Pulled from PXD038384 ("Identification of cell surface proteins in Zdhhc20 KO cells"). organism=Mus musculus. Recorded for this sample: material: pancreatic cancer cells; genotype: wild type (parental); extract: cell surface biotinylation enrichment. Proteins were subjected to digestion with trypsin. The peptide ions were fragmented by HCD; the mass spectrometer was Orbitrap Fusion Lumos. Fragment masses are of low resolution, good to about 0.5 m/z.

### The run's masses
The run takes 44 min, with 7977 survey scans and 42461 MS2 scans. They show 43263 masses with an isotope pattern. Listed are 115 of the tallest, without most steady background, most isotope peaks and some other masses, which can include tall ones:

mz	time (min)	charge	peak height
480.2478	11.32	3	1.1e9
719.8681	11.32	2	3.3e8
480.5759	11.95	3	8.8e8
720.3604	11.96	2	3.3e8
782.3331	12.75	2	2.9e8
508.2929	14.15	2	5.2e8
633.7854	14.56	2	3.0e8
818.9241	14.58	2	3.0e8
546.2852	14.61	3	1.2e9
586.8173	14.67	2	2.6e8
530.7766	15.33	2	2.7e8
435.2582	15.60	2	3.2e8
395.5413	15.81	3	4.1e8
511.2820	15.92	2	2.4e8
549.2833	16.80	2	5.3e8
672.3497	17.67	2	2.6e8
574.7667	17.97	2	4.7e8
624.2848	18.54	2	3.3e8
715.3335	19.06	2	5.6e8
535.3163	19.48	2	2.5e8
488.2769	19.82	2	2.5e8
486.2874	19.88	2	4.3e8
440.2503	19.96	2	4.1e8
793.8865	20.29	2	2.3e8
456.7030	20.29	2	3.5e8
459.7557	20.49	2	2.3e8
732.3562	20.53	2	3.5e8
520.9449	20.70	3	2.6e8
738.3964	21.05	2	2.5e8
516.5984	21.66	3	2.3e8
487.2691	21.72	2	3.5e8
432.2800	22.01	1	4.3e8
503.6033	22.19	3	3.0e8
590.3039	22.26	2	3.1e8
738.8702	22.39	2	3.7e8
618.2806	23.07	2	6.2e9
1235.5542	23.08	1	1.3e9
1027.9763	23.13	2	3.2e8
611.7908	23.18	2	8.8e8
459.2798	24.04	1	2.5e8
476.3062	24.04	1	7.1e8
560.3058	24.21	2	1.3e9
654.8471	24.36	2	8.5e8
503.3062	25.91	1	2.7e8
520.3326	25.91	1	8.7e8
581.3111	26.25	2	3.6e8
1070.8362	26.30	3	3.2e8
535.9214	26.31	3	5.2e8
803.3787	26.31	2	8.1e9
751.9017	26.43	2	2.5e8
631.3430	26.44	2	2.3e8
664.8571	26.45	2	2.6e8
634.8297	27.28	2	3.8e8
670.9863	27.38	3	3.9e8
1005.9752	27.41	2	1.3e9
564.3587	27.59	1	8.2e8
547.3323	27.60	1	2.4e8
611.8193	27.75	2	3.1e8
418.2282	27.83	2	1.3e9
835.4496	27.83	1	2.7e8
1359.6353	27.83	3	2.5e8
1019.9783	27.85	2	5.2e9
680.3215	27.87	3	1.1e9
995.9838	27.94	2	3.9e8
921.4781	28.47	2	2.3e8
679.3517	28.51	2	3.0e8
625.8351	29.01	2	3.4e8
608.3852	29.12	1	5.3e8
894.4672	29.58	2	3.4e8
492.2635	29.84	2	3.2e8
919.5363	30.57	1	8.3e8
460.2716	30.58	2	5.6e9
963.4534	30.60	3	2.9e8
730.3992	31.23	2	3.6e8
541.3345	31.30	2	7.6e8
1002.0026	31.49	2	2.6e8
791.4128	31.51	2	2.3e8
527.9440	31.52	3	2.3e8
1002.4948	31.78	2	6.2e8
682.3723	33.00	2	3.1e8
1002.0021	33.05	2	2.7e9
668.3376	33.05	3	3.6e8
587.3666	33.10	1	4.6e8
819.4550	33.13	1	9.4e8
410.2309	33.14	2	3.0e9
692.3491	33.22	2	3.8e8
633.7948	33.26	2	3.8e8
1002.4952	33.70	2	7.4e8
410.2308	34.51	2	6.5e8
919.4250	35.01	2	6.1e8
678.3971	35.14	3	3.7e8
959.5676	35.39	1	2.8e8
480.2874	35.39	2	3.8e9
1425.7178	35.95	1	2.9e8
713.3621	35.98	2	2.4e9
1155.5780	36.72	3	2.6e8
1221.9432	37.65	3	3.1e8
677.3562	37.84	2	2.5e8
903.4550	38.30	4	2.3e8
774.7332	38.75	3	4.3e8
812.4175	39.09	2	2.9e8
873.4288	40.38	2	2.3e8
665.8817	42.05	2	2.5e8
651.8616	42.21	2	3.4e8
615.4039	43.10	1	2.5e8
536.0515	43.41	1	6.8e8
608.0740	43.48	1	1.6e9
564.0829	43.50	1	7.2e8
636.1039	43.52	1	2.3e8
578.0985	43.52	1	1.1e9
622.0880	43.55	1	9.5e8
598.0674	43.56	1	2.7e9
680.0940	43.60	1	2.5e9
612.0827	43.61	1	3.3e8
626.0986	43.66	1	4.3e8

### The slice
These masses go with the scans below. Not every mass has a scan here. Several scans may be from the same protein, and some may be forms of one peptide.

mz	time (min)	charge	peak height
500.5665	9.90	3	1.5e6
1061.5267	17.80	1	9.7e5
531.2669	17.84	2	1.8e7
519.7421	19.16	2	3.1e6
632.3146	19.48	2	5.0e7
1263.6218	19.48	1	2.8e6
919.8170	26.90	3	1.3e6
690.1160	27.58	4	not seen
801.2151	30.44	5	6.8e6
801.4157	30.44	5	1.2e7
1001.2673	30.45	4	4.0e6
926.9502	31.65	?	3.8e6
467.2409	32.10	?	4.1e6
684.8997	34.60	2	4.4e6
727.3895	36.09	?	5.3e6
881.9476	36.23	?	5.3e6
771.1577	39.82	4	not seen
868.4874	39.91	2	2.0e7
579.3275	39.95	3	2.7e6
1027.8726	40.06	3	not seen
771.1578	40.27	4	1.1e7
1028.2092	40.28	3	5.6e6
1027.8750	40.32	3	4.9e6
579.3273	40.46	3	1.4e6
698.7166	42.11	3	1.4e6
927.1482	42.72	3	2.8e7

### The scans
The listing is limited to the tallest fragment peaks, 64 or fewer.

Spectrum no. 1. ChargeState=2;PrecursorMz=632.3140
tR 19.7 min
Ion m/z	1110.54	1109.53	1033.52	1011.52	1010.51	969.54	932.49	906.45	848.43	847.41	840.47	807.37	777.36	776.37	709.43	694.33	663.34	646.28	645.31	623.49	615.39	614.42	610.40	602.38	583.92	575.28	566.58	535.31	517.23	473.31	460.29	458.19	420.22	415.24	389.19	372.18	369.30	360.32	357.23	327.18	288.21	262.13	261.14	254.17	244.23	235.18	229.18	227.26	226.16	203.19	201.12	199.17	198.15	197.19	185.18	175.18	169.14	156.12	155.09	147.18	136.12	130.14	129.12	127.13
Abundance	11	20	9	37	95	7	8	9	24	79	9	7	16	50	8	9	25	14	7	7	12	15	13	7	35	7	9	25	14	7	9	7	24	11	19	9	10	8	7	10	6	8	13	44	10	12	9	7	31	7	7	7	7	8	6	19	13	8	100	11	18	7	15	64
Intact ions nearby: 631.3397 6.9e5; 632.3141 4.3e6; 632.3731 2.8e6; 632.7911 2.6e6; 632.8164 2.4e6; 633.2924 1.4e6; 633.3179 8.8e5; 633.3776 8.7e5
Fragment assignments: 127.13 = a2 | 129.12 = y1-H2O | 136.12 = Y immonium | 147.18 = y1 | 155.09 = b2 | 226.16 = a3 | 244.23 = y2-H2O | 254.17 = b3 | 262.13 = y2 | 389.19 = a4 | 415.24 = y8-H2O(2+) | 420.22 = y4 | 460.29 = a5 | 517.23 = y5-H2O | 535.31 = y5 | 623.49 = precursor-H2O(2+) | 645.31 = y6-H2O | 646.28 = y6-NH3 | 663.34 = y6 | 776.37 = y7 | 777.36 = y7 iso1 | 847.41 = y8 | 848.43 = y8 iso1 | 1010.51 = y9 | 1011.52 = y9 iso1 | 1109.53 = y10 | 1110.54 = y10 iso1
Proposed peptide: GPVYALQDSADK 99%
From: Netrin receptor UNC5B (Unc5b, Q8K1S3)

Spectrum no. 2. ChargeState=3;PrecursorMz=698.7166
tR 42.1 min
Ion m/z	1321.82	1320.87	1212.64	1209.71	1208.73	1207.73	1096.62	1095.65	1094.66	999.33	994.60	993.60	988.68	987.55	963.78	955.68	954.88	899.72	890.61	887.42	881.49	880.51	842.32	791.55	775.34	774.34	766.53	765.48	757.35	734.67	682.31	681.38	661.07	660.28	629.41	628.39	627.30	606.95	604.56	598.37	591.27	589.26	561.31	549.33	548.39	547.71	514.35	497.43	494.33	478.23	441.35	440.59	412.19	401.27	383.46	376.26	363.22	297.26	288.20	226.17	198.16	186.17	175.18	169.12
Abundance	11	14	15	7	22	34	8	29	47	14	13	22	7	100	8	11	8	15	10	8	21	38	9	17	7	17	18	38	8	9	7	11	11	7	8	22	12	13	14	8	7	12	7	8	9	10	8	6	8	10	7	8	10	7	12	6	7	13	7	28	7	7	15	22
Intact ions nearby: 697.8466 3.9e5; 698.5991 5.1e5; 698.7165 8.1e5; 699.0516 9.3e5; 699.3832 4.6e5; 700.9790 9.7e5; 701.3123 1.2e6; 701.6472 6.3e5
Fragment assignments: 169.12 = b2 | 175.18 = y1 | 288.20 = y2 | 297.26 = b3 | 383.46 = y6(2+) | 401.27 = y3 | 412.19 = b4 | 514.35 = y4 | 547.71 = y9(2+) | 604.56 = y10(2+) | 627.30 = b6 | 628.39 = y5 | 629.41 = y5 iso1 | 661.07 = y11(2+) | 734.67 = y12(2+) | 757.35 = b7-NH3 | 765.48 = y6 | 766.53 = y6 iso1 | 774.34 = b7 | 775.34 = b7 iso1 | 791.55 = y13(2+) | 842.32 = y14(2+) | 880.51 = y7 | 881.49 = y7 iso1 | 887.42 = b8 | 890.61 = y15-H2O(2+) | 899.72 = y15(2+) | 963.78 = y16(2+) | 993.60 = y8 | 994.60 = y8 iso1 | 999.33 = y17(2+) | 1094.66 = y9 | 1095.65 = y9 iso1 | 1207.73 = y10 | 1208.73 = y10 iso1 | 1320.87 = y11 | 1321.82 = y11 iso1
Proposed peptide: PAQDTNFLLTIDHNLIIR 99%
From: Netrin receptor UNC5B (Unc5b, Q8K1S3)

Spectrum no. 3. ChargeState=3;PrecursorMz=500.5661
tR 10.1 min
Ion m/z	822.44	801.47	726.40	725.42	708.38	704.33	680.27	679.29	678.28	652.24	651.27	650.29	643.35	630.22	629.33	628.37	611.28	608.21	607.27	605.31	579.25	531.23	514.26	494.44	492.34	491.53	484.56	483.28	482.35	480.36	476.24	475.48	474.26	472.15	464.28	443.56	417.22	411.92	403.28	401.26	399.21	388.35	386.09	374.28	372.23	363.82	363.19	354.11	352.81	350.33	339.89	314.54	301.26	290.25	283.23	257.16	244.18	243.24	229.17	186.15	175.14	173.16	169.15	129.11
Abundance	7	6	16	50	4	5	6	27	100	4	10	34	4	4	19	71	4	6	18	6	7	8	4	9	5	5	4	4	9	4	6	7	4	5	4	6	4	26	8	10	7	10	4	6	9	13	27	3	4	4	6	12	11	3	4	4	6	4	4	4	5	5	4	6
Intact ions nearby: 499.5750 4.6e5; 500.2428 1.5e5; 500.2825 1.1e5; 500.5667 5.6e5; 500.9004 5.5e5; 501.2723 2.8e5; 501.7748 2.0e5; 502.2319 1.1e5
Fragment assignments: 175.14 = y1 | 244.18 = b2 | 363.19 = y7(2+) | 388.35 = b7(2+) | 411.92 = y8(2+) | 514.26 = y5-NH3 | 531.23 = y5 | 607.27 = b5 | 608.21 = b5 iso1 | 611.28 = y6-NH3 | 628.37 = y6 | 629.33 = y6 iso1 | 650.29 = a6 | 678.28 = b6 | 679.29 = b6 iso1 | 725.42 = y7 | 726.40 = y7 iso1 | 822.44 = y8
Proposed peptide: SRECMAPPPQNGGR 99%
From: Netrin receptor UNC5B (Unc5b, Q8K1S3)

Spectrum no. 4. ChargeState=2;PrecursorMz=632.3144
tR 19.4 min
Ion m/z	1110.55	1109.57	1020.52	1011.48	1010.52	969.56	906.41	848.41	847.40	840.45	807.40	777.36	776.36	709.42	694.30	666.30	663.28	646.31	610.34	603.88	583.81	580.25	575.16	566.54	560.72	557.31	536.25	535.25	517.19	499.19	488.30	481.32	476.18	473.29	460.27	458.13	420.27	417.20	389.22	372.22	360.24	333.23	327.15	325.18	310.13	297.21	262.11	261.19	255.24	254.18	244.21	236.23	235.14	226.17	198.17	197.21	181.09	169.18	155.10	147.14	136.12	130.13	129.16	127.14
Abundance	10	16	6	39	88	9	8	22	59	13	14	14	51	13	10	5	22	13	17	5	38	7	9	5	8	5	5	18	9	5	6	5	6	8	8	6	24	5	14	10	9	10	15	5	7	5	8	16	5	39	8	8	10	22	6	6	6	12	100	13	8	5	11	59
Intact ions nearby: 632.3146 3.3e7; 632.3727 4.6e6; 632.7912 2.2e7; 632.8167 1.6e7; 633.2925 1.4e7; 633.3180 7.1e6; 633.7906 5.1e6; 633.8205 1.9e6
The same precursor as scan 1 and at about the same time. Shared peaks include that scan's y2, y4, y5, y6, y7, y8, y9 and y10.
Fragment assignments: 127.14 = a2 | 129.16 = y1-H2O | 136.12 = Y immonium | 147.14 = y1 | 155.10 = b2 | 226.17 = a3 | 244.21 = y2-H2O | 254.18 = b3 | 262.11 = y2 | 333.23 = y3 | 389.22 = a4 | 417.20 = b4 | 420.27 = y4 | 460.27 = a5 | 488.30 = b5 | 517.19 = y5-H2O | 535.25 = y5 | 536.25 = y5 iso1 | 603.88 = y11(2+) | 646.31 = y6-NH3 | 663.28 = y6 | 776.36 = y7 | 777.36 = y7 iso1 | 847.40 = y8 | 848.41 = y8 iso1 | 1010.52 = y9 | 1011.48 = y9 iso1 | 1109.57 = y10 | 1110.55 = y10 iso1
Proposed peptide: GPVYALQDSADK 99%
From: Netrin receptor UNC5B (Unc5b, Q8K1S3)

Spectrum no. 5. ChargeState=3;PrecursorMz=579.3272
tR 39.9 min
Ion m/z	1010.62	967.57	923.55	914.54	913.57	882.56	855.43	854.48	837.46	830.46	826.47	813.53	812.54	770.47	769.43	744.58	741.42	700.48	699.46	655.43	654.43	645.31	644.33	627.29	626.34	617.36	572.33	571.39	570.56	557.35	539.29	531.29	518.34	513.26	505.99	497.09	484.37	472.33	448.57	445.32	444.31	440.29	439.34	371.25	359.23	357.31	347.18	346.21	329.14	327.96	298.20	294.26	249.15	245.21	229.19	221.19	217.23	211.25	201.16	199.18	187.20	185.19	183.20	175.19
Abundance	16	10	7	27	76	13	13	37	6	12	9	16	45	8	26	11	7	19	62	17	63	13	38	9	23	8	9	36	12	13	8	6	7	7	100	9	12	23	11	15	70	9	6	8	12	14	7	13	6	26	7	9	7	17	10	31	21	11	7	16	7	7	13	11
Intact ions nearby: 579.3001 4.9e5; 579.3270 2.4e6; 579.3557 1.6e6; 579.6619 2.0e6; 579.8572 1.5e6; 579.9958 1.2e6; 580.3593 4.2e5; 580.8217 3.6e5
Fragment assignments: 183.20 = a2 | 211.25 = b2 | 327.96 = y6(2+) | 371.25 = b7(2+) | 444.31 = y4 | 445.32 = y4 iso1 | 484.37 = b9(2+) | 557.35 = y5 | 626.34 = b6-H2O | 644.33 = b6 | 645.31 = b6 iso1 | 654.43 = y6 | 655.43 = y6 iso1 | 741.42 = b7 | 769.43 = y7 | 770.47 = y7 iso1 | 837.46 = b8-NH3 | 854.48 = b8 | 855.43 = b8 iso1 | 882.56 = y8 | 967.57 = b9
Proposed peptide: IPMTNSPLLDPLPSLK 99%
From: Netrin receptor UNC5B (Unc5b, Q8K1S3)

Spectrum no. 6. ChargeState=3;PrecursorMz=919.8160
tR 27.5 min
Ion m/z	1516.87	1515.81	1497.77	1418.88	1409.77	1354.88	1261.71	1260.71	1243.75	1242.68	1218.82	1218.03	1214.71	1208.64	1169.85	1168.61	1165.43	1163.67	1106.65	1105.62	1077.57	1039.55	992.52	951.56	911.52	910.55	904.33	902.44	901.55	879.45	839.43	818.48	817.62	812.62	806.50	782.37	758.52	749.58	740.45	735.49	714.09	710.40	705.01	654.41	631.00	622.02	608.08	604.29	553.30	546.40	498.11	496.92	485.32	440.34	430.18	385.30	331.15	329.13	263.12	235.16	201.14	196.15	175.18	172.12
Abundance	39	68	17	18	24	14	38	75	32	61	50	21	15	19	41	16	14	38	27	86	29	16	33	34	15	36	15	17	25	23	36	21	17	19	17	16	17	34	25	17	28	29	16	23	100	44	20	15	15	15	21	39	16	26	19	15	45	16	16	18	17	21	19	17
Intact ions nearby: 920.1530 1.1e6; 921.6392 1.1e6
Fragment assignments: 175.18 = y1 | 329.13 = b3 | 440.34 = b8(2+) | 496.92 = b9(2+) | 553.30 = b10(2+) | 622.02 = b11(2+) | 631.00 = y12(2+) | 654.41 = b6 | 705.01 = b13-H2O(2+) | 714.09 = b13(2+) | 740.45 = b14-H2O(2+) or y21(3+) | 749.58 = b14(2+) | 758.52 = y15(2+) | 879.45 = b8 | 904.33 = b17(2+) | 951.56 = y9 | 992.52 = b9 | 1105.62 = b10 | 1106.65 = b10 iso1 | 1163.67 = y11 | 1214.71 = a11 | 1242.68 = b11 | 1243.75 = b11 iso1 | 1260.71 = y12 | 1261.71 = y12 iso1 | 1409.77 = b13-NH3 | 1418.88 = y14 | 1497.77 = b14 | 1515.81 = y15 | 1516.87 = y15 iso1
Proposed peptide: TARPNNPQLLHPSAPPDLTASAGIYR 90%
From: Netrin receptor UNC5B (Unc5b, Q8K1S3)

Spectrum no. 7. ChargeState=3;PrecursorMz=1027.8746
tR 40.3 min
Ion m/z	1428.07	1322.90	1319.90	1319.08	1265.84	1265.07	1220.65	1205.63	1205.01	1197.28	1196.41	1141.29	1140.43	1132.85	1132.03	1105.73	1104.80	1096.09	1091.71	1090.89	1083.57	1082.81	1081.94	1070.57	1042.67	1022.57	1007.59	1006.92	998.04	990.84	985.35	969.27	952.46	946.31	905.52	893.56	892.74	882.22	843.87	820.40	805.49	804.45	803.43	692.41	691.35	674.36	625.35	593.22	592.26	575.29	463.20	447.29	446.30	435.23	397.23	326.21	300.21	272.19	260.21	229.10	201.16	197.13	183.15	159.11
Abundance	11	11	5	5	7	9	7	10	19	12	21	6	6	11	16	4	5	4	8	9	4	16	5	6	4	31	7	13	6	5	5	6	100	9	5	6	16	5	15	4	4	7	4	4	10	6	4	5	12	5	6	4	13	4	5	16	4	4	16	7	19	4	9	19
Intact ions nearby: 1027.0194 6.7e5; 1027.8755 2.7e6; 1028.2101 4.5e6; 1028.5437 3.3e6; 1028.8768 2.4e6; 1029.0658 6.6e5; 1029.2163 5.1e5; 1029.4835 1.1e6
Fragment assignments: 159.11 = W immonium | 201.16 = a2 | 229.10 = b2 | 260.21 = y2 | 326.21 = b3 | 446.30 = y3 | 447.29 = y3 iso1 | 575.29 = y4 | 674.36 = y5 | 691.35 = b6 | 692.41 = b6 iso1 | 803.43 = y6 | 820.40 = b7 | 843.87 = y22(3+) | 969.27 = y17(2+) | 1006.92 = b18(2+) | 1070.57 = y9 | 1104.80 = b20(2+) | 1132.03 = y20(2+) | 1140.43 = b21(2+) | 1196.41 = y21(2+) | 1205.01 = b22(2+) | 1265.07 = y22(2+)
Proposed peptide: EVPLDHEVLLQCRPPEGVPVAEVEWLK 99%
From: Netrin receptor UNC5B (Unc5b, Q8K1S3)

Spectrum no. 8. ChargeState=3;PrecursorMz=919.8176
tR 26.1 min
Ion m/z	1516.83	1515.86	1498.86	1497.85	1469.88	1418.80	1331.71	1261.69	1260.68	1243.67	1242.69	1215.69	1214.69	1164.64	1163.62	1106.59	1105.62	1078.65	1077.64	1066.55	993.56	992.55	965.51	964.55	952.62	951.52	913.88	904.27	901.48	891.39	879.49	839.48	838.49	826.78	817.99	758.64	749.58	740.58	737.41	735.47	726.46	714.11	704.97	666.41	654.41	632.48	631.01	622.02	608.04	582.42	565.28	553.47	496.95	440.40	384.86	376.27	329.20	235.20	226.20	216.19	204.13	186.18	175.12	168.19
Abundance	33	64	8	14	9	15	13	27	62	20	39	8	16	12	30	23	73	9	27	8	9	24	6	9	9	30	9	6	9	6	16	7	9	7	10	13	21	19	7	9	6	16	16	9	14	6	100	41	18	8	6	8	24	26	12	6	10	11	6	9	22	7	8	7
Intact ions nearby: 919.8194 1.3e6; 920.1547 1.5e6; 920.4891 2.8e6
Same precursor as scan 6. Recurring here: that scan's y1, y9, y11, y12, y12(2+), y14, y15 and y15(2+).
Fragment assignments: 175.12 = y1 | 226.20 = y3(2+) | 329.20 = b3 | 376.27 = b7(2+) | 440.40 = b8(2+) | 496.95 = b9(2+) | 553.47 = b10(2+) | 582.42 = y11(2+) | 622.02 = b11(2+) | 631.01 = y12(2+) | 654.41 = b6 | 666.41 = y6 | 704.97 = b13-H2O(2+) | 714.11 = b13(2+) | 737.41 = y7 | 749.58 = b14(2+) or y15-H2O(2+) | 758.64 = y15(2+) | 817.99 = y16-H2O(2+) | 826.78 = y16(2+) | 838.49 = y8 | 879.49 = b8 | 904.27 = b17(2+) | 913.88 = precursor-H2O(3+) | 951.52 = y9 | 952.62 = y9 iso1 | 964.55 = a9 | 992.55 = b9 | 993.56 = b9 iso1 | 1066.55 = y10 | 1077.64 = a10 | 1105.62 = b10 | 1106.59 = b10 iso1 | 1163.62 = y11 | 1164.64 = y11 iso1 | 1214.69 = a11 | 1242.69 = b11 | 1260.68 = y12 | 1261.69 = y12 iso1 | 1331.71 = y13 | 1418.80 = y14 | 1497.85 = b14 | 1498.86 = b14 iso1 | 1515.86 = y15 | 1516.83 = y15 iso1
Proposed peptide: TARPNNPQLLHPSAPPDLTASAGIYR 99%
From: Netrin receptor UNC5B (Unc5b, Q8K1S3)

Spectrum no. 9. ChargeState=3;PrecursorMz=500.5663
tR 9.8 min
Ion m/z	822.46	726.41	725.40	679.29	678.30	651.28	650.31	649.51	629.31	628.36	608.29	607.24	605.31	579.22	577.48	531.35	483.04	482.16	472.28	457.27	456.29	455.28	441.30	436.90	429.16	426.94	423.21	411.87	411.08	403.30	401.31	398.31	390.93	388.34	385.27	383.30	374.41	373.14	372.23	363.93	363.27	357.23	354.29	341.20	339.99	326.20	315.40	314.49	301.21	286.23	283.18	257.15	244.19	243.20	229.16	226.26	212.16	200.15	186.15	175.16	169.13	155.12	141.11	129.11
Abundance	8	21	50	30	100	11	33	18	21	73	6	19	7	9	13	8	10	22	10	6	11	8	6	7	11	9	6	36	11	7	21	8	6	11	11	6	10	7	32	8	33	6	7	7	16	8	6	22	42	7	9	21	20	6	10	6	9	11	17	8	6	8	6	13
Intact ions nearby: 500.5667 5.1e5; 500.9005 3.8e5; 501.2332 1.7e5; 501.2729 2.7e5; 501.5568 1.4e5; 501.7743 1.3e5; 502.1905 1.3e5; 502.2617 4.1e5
Same precursor as scan 3 and at about the same time. Recurring here: that scan's b7(2+), y1, y5, y6, y7, y7(2+), y8 and y8(2+).
Fragment assignments: 175.16 = y1 | 244.19 = b2 | 363.27 = y7(2+) | 388.34 = b7(2+) | 403.30 = y4 | 411.87 = y8(2+) | 436.90 = b8(2+) | 531.35 = y5 | 579.22 = a5 | 607.24 = b5 | 608.29 = b5 iso1 | 628.36 = y6 | 629.31 = y6 iso1 | 650.31 = a6 | 678.30 = b6 | 679.29 = b6 iso1 | 725.40 = y7 | 726.41 = y7 iso1 | 822.46 = y8
Proposed peptide: SRECMAPPPQNGGR 99%
From: Netrin receptor UNC5B (Unc5b, Q8K1S3)

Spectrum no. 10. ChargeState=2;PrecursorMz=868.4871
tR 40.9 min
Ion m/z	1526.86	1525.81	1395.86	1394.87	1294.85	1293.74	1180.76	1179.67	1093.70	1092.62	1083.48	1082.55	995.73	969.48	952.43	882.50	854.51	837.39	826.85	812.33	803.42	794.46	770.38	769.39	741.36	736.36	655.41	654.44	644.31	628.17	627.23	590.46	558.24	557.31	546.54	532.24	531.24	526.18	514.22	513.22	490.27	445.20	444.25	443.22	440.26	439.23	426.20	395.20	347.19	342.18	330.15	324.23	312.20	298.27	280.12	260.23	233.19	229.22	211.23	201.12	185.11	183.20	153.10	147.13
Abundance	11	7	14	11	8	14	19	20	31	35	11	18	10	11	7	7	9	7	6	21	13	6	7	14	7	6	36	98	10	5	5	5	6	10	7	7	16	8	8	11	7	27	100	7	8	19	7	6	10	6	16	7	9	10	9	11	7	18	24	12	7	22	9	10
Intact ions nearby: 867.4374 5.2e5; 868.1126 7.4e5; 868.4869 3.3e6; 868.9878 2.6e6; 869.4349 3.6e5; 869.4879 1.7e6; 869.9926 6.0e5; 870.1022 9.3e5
The same neutral mass as scan 5, in a different charge state. Shared peaks include scan 5's b2, b6, b7, b8, y4, y6, y7 and y8.
Fragment assignments: 147.13 = y1 | 183.20 = a2 | 211.23 = b2 | 260.23 = y2 | 324.23 = b3-H2O | 330.15 = y3-NH3 | 342.18 = b3 | 347.19 = y3 | 443.22 = b4 | 444.25 = y4 | 445.20 = y4 iso1 | 557.31 = b5 or y5 | 590.46 = y11(2+) | 627.23 = b6-NH3 | 644.31 = b6 | 654.44 = y6 | 655.41 = y6 iso1 | 741.36 = b7 | 769.39 = y7 | 770.38 = y7 iso1 | 837.39 = b8-NH3 | 854.51 = b8 | 882.50 = y8 | 995.73 = y9 | 1082.55 = b10 | 1083.48 = b10 iso1 | 1092.62 = y10 | 1179.67 = y11 | 1293.74 = y12 | 1294.85 = y12 iso1 | 1394.87 = y13 | 1525.81 = y14
Proposed peptide: IPMTNSPLLDPLPSLK 99%
From: Netrin receptor UNC5B (Unc5b, Q8K1S3)

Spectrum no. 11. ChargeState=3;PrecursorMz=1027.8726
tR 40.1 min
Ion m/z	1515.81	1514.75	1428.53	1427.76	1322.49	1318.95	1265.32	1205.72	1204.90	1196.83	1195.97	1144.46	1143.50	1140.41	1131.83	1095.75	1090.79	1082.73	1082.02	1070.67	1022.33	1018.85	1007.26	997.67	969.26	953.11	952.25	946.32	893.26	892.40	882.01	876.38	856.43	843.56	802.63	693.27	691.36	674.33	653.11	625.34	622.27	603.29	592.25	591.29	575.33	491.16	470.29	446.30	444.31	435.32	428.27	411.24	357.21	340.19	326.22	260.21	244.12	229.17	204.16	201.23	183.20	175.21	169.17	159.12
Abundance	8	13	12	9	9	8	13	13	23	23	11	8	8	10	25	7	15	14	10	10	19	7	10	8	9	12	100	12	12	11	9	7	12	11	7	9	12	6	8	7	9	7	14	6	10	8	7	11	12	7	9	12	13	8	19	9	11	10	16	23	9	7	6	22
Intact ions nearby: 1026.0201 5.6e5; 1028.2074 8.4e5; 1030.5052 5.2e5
The same precursor as scan 7 and at about the same time. Recurring here: that scan's y2, y3, y4, y5, y9, y17(2+), y20(2+) and y22(3+).
Fragment assignments: 159.12 = W immonium | 201.23 = a2 | 229.17 = b2 | 260.21 = y2 | 326.22 = b3 | 428.27 = y3-H2O | 446.30 = y3 | 575.33 = y4 | 674.33 = y5 | 691.36 = b6 | 843.56 = y22(3+) | 856.43 = y7-H2O | 882.01 = y23(3+) | 952.25 = y25(3+) | 969.26 = y17(2+) | 997.67 = b18-H2O(2+) | 1070.67 = y9 | 1082.02 = y19(2+) | 1095.75 = b20-H2O(2+) | 1131.83 = y20(2+) | 1140.41 = b21(2+) | 1204.90 = b22(2+) | 1318.95 = b24(2+) | 1322.49 = y23(2+) | 1514.75 = b13-H2O
Proposed peptide: EVPLDHEVLLQCRPPEGVPVAEVEWLK 99%
From: Netrin receptor UNC5B (Unc5b, Q8K1S3)

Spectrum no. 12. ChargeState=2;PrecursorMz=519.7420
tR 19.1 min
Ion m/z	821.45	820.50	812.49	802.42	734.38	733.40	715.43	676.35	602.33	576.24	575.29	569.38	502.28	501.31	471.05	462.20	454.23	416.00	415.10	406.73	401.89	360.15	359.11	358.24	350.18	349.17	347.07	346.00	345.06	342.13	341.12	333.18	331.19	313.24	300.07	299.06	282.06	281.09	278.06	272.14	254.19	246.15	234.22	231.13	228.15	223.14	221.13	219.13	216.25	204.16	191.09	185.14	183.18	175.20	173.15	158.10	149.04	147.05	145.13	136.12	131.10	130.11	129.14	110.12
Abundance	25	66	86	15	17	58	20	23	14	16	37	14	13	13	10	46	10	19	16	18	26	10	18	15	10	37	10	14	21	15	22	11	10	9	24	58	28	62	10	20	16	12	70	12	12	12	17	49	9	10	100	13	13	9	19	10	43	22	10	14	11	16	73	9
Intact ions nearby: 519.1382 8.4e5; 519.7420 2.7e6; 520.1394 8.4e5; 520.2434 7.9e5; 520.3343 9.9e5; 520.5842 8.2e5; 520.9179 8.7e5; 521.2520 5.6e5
Fragment assignments: 129.14 = y1-H2O | 147.05 = y1 | 191.09 = a2 | 219.13 = b2 | 234.22 = y2 | 278.06 = a3 | 331.19 = y3-H2O | 345.06 = b4-H2O | 349.17 = y3 | 350.18 = y3 iso1 | 462.20 = y4 | 575.29 = y5 | 576.24 = y5 iso1 | 676.35 = y6 | 715.43 = y7-H2O | 733.40 = y7 | 734.38 = y7 iso1 | 820.50 = y8 | 821.45 = y8 iso1
Proposed peptide: DCSGTLLDSK 99%
From: Netrin receptor UNC5B (Unc5b, Q8K1S3)

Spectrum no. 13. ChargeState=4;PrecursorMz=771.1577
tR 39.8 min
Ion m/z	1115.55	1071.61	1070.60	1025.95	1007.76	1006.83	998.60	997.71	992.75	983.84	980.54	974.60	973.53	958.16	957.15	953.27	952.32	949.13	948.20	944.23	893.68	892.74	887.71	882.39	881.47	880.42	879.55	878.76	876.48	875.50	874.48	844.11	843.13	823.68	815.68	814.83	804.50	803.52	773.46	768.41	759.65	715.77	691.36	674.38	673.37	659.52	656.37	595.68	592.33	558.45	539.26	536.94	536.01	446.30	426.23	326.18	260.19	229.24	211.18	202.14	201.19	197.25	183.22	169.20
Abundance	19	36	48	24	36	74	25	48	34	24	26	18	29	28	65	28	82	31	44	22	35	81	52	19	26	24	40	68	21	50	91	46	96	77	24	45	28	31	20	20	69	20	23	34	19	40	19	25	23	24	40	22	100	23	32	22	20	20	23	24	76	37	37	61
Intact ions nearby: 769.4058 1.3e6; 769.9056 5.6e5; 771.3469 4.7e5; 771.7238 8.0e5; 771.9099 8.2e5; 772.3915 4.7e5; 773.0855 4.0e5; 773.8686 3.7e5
Same neutral mass as scan 7, in a different charge state and at about the same time. Recurring here: that scan's b3, b6, b18(2+), y2, y3, y5, y6 and y9.
Fragment assignments: 201.19 = a2 | 211.18 = b2-H2O | 229.24 = b2 | 260.19 = y2 | 326.18 = b3 | 446.30 = y3 | 536.01 = y9(2+) | 656.37 = y5-H2O | 673.37 = b6-H2O | 674.38 = y5 | 691.36 = b6 | 803.52 = y6 | 874.48 = y7 | 875.50 = y7 iso1 | 957.15 = b17(2+) | 973.53 = y8 | 974.60 = y8 iso1 | 1006.83 = b18(2+) | 1025.95 = y18(2+) | 1070.60 = y9 | 1071.61 = y9 iso1
Proposed peptide: EVPLDHEVLLQCRPPEGVPVAEVEWLK 99%
From: Netrin receptor UNC5B (Unc5b, Q8K1S3)

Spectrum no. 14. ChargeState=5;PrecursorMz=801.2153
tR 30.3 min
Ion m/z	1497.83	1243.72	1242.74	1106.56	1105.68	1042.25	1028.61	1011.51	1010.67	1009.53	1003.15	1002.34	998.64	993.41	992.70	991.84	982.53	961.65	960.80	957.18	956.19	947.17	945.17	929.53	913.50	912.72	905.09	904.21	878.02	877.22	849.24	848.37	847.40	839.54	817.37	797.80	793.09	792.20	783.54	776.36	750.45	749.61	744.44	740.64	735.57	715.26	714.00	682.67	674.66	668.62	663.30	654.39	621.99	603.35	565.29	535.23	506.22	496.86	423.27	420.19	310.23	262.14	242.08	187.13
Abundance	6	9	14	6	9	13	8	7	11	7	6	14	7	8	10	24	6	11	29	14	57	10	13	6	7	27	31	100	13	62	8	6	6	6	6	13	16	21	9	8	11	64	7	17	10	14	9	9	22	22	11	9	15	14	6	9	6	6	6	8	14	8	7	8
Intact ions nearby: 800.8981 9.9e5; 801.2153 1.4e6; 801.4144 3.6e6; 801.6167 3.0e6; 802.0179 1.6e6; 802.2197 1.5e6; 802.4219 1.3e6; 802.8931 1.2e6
Relative to scan 8, the neutral mass is about 1244.61 Da heavier. Shared peaks include scan 8's b6, b10, b11, b11(2+), b13(2+), b14 and b17(2+).
Fragment assignments: 262.14 = y2 | 420.19 = y4 | 535.23 = y5 | 621.99 = b11(2+) | 654.39 = b6 | 663.30 = y6 | 674.66 = b19(3+) | 714.00 = b13(2+) | 749.61 = b14(2+) | 776.36 = y7 | 792.20 = y14(2+) | 847.40 = y8 | 877.22 = y16(2+) | 904.21 = b17(2+) | 912.72 = y17(2+) | 956.19 = y18(2+) | 960.80 = b18(2+) or y28-H2O(3+) | 982.53 = y19-H2O(2+) | 991.84 = y19(2+) | 993.41 = y9-NH3 | 1010.67 = y9 | 1011.51 = y9 iso1 | 1042.25 = y20(2+) or y30(3+) | 1105.68 = b10 | 1106.56 = b10 iso1 | 1242.74 = b11 | 1243.72 = b11 iso1 | 1497.83 = b14
Proposed peptide: TARPNNPQLLHPSAPPDLTASAGIYRGPVYALQDSADK 99%
From: Netrin receptor UNC5B (Unc5b, Q8K1S3)

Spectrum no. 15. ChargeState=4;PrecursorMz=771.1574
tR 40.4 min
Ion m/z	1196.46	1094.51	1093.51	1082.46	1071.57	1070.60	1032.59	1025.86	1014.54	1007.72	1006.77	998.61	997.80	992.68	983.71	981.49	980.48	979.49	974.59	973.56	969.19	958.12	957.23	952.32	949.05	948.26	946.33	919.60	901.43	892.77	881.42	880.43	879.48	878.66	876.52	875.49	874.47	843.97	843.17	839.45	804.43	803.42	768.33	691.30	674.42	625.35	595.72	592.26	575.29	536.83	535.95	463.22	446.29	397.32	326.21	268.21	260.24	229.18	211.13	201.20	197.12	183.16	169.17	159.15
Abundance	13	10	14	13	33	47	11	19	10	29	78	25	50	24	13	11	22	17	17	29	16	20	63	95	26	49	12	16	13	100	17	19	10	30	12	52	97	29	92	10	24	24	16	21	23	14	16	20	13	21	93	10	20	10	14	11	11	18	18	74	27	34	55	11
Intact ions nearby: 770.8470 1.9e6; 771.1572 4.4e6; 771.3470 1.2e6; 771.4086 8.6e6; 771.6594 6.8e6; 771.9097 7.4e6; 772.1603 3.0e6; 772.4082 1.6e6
Same precursor as scan 13. The peaks in common include that scan's y3, y5, y6, y7, y8, y9, y9(2+) and y18(2+).
Fragment assignments: 159.15 = W immonium | 201.20 = a2 | 211.13 = b2-H2O | 229.18 = b2 | 260.24 = y2 | 326.21 = b3 | 446.29 = y3 | 535.95 = y9(2+) | 575.29 = y4 | 674.42 = y5 | 691.30 = b6 | 803.42 = y6 | 874.47 = y7 | 875.49 = y7 iso1 | 901.43 = b8-H2O | 948.26 = b17-H2O(2+) | 952.32 = y25(3+) | 957.23 = b17(2+) | 969.19 = y17(2+) | 973.56 = y8 | 974.59 = y8 iso1 | 997.80 = b18-H2O(2+) | 1006.77 = b18(2+) | 1014.54 = b9-H2O | 1025.86 = y18(2+) | 1032.59 = b9 | 1070.60 = y9 | 1071.57 = y9 iso1 | 1082.46 = y19(2+)
Proposed peptide: EVPLDHEVLLQCRPPEGVPVAEVEWLK 99%
From: Netrin receptor UNC5B (Unc5b, Q8K1S3)

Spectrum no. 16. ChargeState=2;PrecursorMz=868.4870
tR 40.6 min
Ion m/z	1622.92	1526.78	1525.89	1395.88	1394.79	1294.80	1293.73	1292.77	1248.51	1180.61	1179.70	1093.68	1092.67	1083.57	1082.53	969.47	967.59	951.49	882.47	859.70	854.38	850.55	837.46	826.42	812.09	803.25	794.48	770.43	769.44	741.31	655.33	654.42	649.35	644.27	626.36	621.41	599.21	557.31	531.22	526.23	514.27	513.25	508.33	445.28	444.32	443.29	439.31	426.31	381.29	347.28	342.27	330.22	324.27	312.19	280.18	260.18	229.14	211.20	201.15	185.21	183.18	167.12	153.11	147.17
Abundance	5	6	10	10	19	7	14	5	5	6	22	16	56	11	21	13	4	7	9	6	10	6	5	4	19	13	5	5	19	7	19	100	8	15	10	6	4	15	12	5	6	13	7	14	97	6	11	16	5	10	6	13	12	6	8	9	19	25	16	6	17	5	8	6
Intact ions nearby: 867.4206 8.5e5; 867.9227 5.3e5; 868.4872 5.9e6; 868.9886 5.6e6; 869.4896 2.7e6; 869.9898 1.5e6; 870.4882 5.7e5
The same precursor as scan 10 and at about the same time. The peaks in common include that scan's y6, y7, y8, y10, y11, y12, y13 and y14.
Fragment assignments: 147.17 = y1 | 183.18 = a2 | 211.20 = b2 | 260.18 = y2 | 324.27 = b3-H2O | 330.22 = y3-NH3 | 342.27 = b3 | 347.28 = y3 | 426.31 = y4-H2O | 443.29 = b4 | 444.32 = y4 | 445.28 = y4 iso1 | 557.31 = b5 or y5 | 626.36 = b6-H2O | 644.27 = b6 | 654.42 = y6 | 655.33 = y6 iso1 | 741.31 = b7 | 769.44 = y7 | 770.43 = y7 iso1 | 812.09 = y15(2+) | 826.42 = a8 | 837.46 = b8-NH3 | 854.38 = b8 | 859.70 = precursor-H2O(2+) | 882.47 = y8 | 967.59 = b9 | 1082.53 = b10 | 1083.57 = b10 iso1 | 1092.67 = y10 | 1093.68 = y10 iso1 | 1179.70 = y11 | 1180.61 = y11 iso1 | 1292.77 = b12 | 1293.73 = y12 | 1294.80 = y12 iso1 | 1394.79 = y13 | 1395.88 = y13 iso1 | 1525.89 = y14 | 1526.78 = y14 iso1 | 1622.92 = y15
Proposed peptide: IPMTNSPLLDPLPSLK 99%
From: Netrin receptor UNC5B (Unc5b, Q8K1S3)

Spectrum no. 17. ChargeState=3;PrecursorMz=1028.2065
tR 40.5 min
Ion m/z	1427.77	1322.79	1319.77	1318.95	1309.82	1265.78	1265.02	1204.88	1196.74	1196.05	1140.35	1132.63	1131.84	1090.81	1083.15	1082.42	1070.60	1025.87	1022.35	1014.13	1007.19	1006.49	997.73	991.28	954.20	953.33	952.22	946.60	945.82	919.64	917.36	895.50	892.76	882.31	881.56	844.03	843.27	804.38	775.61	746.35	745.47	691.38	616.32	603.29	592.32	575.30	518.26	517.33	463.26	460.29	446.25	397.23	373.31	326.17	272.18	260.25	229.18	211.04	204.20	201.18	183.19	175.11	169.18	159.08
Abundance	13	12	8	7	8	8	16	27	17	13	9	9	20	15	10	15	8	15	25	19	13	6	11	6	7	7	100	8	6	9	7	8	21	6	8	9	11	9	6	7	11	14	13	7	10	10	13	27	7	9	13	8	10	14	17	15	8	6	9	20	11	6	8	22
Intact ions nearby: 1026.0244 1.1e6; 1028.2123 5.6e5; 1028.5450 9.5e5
Relative to scan 7, the neutral mass is about 1.00 Da heavier. Recurring here: that scan's b3, b6, b18(2+), y2, y3, y4, y9 and y22(2+).
Fragment assignments: 159.08 = W immonium | 201.18 = a2 | 211.04 = b2-H2O | 229.18 = b2 | 260.25 = y2 | 326.17 = b3 | 446.25 = y3 | 460.29 = b8(2+) | 575.30 = y4 | 691.38 = b6 | 775.61 = y14(2+) | 882.31 = y23(3+) | 919.64 = b8 | 952.22 = y25(3+) | 1007.19 = b18(2+) | 1022.35 = precursor-H2O(3+) | 1025.87 = y18(2+) | 1070.60 = y9 | 1082.42 = y19(2+) | 1131.84 = b21-H2O(2+) or y20(2+) | 1265.02 = y22(2+) | 1322.79 = y23(2+) | 1427.77 = y25(2+)
Proposed peptide: EVPLDHEVLLQ(+0.98)CRPPEGVPVAEVEWLK 55% / EVPLDHEVLLQCRPPEGVPVAEVEWLK at M+1 30%
The 1 Da shift has two readings: isotope or deamidation.
From: Netrin receptor UNC5B (Unc5b, Q8K1S3)

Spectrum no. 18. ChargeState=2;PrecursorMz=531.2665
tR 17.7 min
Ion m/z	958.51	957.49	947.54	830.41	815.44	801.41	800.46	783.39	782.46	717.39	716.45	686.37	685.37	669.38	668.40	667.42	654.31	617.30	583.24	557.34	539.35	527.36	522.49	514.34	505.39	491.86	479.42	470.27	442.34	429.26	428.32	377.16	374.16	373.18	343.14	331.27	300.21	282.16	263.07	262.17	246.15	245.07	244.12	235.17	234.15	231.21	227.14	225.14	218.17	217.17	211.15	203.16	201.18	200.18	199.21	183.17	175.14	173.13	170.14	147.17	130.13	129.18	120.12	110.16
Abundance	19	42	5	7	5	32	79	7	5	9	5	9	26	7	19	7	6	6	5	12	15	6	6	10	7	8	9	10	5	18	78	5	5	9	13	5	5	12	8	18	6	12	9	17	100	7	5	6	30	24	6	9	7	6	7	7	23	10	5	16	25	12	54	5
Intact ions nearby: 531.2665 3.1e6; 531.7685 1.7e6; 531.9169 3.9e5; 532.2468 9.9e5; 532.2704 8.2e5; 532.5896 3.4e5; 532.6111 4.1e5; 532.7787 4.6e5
Fragment assignments: 120.12 = F immonium | 129.18 = y1-H2O | 130.13 = y1-NH3 | 147.17 = y1 | 201.18 = y2-NH3 | 218.17 = y2 | 234.15 = a2 | 244.12 = b2-H2O | 245.07 = b2-NH3 | 262.17 = b2 | 331.27 = y3 | 343.14 = y6(2+) | 377.16 = b3 | 428.32 = y4 | 429.26 = y4 iso1 | 522.49 = precursor-H2O(2+) | 539.35 = y5-H2O | 557.34 = y5 | 617.30 = b5-NH3 | 667.42 = y6-H2O | 668.40 = y6-NH3 | 669.38 = y6-NH3 iso1 | 685.37 = y6 | 686.37 = y6 iso1 | 782.46 = y7-H2O | 783.39 = y7-NH3 | 800.46 = y7 | 801.41 = y7 iso1 | 947.54 = y8
Proposed peptide: NFDQEPLAK 99%
From: Netrin receptor UNC5B (Unc5b, Q8K1S3)

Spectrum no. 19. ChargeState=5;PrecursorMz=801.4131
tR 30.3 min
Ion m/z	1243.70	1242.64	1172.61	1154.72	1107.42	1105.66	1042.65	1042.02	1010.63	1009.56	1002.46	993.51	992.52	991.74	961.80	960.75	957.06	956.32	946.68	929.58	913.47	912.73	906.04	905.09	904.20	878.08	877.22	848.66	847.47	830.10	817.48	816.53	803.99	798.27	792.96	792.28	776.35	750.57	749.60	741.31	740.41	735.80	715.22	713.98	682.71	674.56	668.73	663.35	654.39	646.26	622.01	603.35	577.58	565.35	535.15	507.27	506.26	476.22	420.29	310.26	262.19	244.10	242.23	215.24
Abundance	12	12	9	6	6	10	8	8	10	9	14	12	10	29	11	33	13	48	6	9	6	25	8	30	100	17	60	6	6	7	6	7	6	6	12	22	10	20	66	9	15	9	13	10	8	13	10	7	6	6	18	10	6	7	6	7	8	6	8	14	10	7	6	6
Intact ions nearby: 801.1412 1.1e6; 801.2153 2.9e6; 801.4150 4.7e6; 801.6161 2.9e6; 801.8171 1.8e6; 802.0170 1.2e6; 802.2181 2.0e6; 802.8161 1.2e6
Fragment assignments: 244.10 = y2-H2O | 262.19 = y2 | 420.29 = y4 | 535.15 = y5 | 622.01 = b11(2+) | 646.26 = y6-NH3 | 654.39 = b6 | 663.35 = y6 | 674.56 = b19(3+) | 713.98 = b13(2+) | 749.60 = b14(2+) | 776.35 = y7 | 847.47 = y8 | 848.66 = y15(2+) | 877.22 = y16(2+) | 904.20 = b17(2+) | 912.73 = y17(2+) | 956.32 = y18(2+) | 960.75 = b18(2+) | 991.74 = y19(2+) | 993.51 = y9-NH3 | 1010.63 = y9 | 1105.66 = b10 | 1242.64 = b11
Proposed peptide: TARPNNPQLLHPSAPPDLTASAGIYRGPVYALQDSADK at M+1 55%
From: Netrin receptor UNC5B (Unc5b, Q8K1S3), if the peptide is right

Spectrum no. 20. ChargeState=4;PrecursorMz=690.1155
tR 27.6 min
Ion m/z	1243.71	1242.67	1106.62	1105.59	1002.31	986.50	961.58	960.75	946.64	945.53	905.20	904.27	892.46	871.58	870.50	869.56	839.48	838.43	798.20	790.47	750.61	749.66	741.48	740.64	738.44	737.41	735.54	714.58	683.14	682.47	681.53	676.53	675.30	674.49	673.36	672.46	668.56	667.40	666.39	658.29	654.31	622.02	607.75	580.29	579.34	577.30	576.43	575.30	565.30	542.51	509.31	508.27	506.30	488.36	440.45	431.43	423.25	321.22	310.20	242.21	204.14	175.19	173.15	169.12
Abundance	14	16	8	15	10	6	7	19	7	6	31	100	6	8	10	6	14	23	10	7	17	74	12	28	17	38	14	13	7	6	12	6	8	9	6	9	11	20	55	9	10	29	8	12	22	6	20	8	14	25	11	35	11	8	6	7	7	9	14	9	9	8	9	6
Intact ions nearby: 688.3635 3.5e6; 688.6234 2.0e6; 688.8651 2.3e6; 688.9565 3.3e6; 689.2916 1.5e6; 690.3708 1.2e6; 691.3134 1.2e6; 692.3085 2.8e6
The same neutral mass as scan 8, in a different charge state. Recurring here: scan 8's b10, b11, b11(2+), b17(2+), y1, y6, y7 and y8.
Fragment assignments: 173.15 = b2 | 175.19 = y1 | 321.22 = y2-NH3 | 440.45 = b8(2+) | 508.27 = y4 | 509.31 = y4 iso1 | 579.34 = y5 | 622.02 = b11(2+) | 654.31 = b6 | 666.39 = y6 | 667.40 = y6 iso1 | 674.49 = b19(3+) | 737.41 = y7 | 738.44 = y7 iso1 | 749.66 = b14(2+) | 798.20 = b15(2+) | 838.43 = y8 | 839.48 = y8 iso1 | 904.27 = b17(2+) | 960.75 = b18(2+) | 1105.59 = b10 | 1106.62 = b10 iso1 | 1242.67 = b11 | 1243.71 = b11 iso1
Proposed peptide: TARPNNPQLLHPSAPPDLTASAGIYR 99%
From: Netrin receptor UNC5B (Unc5b, Q8K1S3)

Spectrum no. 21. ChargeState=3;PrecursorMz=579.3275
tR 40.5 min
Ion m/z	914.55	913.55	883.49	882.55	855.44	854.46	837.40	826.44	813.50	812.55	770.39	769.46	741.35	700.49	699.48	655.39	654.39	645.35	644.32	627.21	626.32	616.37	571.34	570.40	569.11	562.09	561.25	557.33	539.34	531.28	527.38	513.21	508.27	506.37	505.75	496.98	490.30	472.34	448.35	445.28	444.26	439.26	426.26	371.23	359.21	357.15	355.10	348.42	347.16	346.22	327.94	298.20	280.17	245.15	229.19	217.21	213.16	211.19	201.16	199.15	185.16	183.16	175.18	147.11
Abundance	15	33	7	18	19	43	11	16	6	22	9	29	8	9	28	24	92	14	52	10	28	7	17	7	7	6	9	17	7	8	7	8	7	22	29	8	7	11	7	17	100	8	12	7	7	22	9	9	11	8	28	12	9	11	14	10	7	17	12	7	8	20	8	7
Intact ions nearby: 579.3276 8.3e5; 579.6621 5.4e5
Same precursor as scan 5. Shared peaks include scan 5's b6, b7, b8, y4, y6, y6(2+), y7 and y8.
Fragment assignments: 147.11 = y1 | 183.16 = a2 | 211.19 = b2 | 327.94 = y6(2+) | 347.16 = y3 | 426.26 = y4-H2O or b4-NH3 | 444.26 = y4 | 445.28 = y4 iso1 | 557.33 = y5 or b5 | 616.37 = a6 | 626.32 = b6-H2O | 627.21 = b6-H2O iso1 | 644.32 = b6 | 645.35 = b6 iso1 | 654.39 = y6 | 655.39 = y6 iso1 | 741.35 = b7 | 769.46 = y7 | 770.39 = y7 iso1 | 854.46 = b8 | 855.44 = b8 iso1 | 882.55 = y8 | 883.49 = y8 iso1
Proposed peptide: IPMTNSPLLDPLPSLK 99%
From: Netrin receptor UNC5B (Unc5b, Q8K1S3)

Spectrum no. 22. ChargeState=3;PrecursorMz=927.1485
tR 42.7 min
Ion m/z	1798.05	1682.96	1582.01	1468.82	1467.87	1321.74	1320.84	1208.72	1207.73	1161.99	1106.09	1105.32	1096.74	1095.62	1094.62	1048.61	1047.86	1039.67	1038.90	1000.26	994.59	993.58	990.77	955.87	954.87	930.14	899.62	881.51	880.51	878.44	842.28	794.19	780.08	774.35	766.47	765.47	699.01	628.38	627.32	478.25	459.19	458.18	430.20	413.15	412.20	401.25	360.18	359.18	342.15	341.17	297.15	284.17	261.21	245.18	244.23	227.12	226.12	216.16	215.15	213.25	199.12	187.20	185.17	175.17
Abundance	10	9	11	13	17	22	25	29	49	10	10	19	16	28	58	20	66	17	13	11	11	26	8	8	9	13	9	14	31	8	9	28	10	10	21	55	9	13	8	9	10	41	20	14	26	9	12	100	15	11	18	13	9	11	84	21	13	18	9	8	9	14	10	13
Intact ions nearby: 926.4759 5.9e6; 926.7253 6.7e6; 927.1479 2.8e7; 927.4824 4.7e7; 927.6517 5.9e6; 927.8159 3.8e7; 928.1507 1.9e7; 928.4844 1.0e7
Relative to scan 2, the neutral mass is about 685.30 Da heavier. Recurring here: that scan's y6, y7, y8, y9, y10, y11, y14(2+) and y15(2+).
Fragment assignments: 175.17 = y1 | 216.16 = a2 | 226.12 = b2-H2O | 227.12 = b2-NH3 | 244.23 = b2 | 341.17 = b3-H2O | 342.15 = b3-NH3 | 359.18 = b3 | 360.18 = b3 iso1 | 401.25 = y3 | 430.20 = a4 | 458.18 = b4 | 459.19 = b4 iso1 | 628.38 = y5 | 699.01 = y18(3+) | 765.47 = y6 | 766.47 = y6 iso1 | 842.28 = y14(2+) | 880.51 = y7 | 881.51 = y7 iso1 | 899.62 = y15(2+) | 993.58 = y8 | 994.59 = y8 iso1 | 1047.86 = y18(2+) | 1094.62 = y9 | 1095.62 = y9 iso1 | 1105.32 = y19(2+) | 1161.99 = y20(2+) | 1207.73 = y10 | 1208.72 = y10 iso1 | 1320.84 = y11 | 1321.74 = y11 iso1 | 1467.87 = y12 | 1468.82 = y12 iso1 | 1582.01 = y13 | 1682.96 = y14 | 1798.05 = y15
Proposed peptide: NEDVIDPAQDTNFLLTIDHNLIIR 99%
From: Netrin receptor UNC5B (Unc5b, Q8K1S3)

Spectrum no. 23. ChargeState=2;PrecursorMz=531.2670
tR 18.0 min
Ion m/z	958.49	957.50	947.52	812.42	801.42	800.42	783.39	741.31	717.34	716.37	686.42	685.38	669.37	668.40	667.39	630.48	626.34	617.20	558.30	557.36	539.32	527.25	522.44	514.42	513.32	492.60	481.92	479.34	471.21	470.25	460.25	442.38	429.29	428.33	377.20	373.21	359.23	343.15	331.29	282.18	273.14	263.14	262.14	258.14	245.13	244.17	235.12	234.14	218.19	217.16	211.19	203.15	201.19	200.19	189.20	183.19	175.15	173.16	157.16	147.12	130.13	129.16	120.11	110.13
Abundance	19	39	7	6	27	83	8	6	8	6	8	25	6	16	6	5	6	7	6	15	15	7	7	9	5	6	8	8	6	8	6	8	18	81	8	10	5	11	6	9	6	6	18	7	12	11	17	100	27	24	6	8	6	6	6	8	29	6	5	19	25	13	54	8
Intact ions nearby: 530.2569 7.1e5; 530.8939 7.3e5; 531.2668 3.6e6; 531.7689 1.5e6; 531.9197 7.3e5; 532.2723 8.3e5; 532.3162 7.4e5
Same precursor as scan 18 and at about the same time. Recurring here: that scan's y2, y3, y4, y5, y6, y6(2+), y7 and y8.
Fragment assignments: 120.11 = F immonium | 129.16 = y1-H2O | 130.13 = y1-NH3 | 147.12 = y1 | 200.19 = y2-H2O | 218.19 = y2 | 234.14 = a2 | 244.17 = b2-H2O | 245.13 = b2-NH3 | 262.14 = b2 | 331.29 = y3 | 343.15 = y6(2+) | 359.23 = b3-H2O | 377.20 = b3 | 428.33 = y4 | 429.29 = y4 iso1 | 522.44 = precursor-H2O(2+) | 539.32 = y5-H2O | 557.36 = y5 | 558.30 = y5 iso1 | 617.20 = b5-NH3 | 667.39 = y6-H2O | 668.40 = y6-NH3 | 669.37 = y6-NH3 iso1 | 685.38 = y6 | 686.42 = y6 iso1 | 783.39 = y7-NH3 | 800.42 = y7 | 801.42 = y7 iso1 | 947.52 = y8
Proposed peptide: NFDQEPLAK 99%
From: Netrin receptor UNC5B (Unc5b, Q8K1S3)

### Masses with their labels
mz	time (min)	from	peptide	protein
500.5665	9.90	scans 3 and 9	SRECMAPPPQNGGR	Unc5b
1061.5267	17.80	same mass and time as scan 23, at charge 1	NFDQEPLAK	Unc5b
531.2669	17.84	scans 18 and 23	NFDQEPLAK	Unc5b
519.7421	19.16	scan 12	DCSGTLLDSK	Unc5b
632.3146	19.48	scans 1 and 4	GPVYALQDSADK	Unc5b
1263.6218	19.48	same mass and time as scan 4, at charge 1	GPVYALQDSADK	Unc5b
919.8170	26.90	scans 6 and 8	TARPNNPQLLHPSAPPDLTASAGIYR	Unc5b
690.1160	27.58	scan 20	TARPNNPQLLHPSAPPDLTASAGIYR	Unc5b
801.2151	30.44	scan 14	TARPNNPQLLHPSAPPDLTASAGIYRGPVYALQDSADK	Unc5b
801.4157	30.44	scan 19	TARPNNPQLLHPSAPPDLTASAGIYRGPVYALQDSADK at M+1 (uncertain)	Unc5b, if the peptide is right
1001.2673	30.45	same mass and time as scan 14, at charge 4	TARPNNPQLLHPSAPPDLTASAGIYRGPVYALQDSADK	Unc5b
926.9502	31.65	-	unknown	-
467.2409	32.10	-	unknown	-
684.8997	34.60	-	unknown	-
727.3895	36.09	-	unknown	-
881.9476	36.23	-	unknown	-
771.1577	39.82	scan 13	EVPLDHEVLLQCRPPEGVPVAEVEWLK	Unc5b
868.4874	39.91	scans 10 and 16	IPMTNSPLLDPLPSLK	Unc5b
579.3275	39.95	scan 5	IPMTNSPLLDPLPSLK	Unc5b
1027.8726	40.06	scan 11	EVPLDHEVLLQCRPPEGVPVAEVEWLK	Unc5b
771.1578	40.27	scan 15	EVPLDHEVLLQCRPPEGVPVAEVEWLK	Unc5b
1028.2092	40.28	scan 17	EVPLDHEVLLQ(+0.98)CRPPEGVPVAEVEWLK (uncertain)	Unc5b
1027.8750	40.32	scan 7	EVPLDHEVLLQCRPPEGVPVAEVEWLK	Unc5b
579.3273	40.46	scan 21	IPMTNSPLLDPLPSLK	Unc5b
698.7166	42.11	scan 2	PAQDTNFLLTIDHNLIIR	Unc5b
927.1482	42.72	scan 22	NEDVIDPAQDTNFLLTIDHNLIIR	Unc5b

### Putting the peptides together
- Scans 1, 2, 3, 4, 5, 6, 7, 8, 9, 10, 11, 12, 13, 14, 15, 16, 17, 18, 20, 21, 22 and 23: 10 peptides of Netrin receptor UNC5B (Unc5b, Q8K1S3). These scans cover residues 154-213, 323-346 and 428-481 of its 945 residues. Scan 19 may belong here too.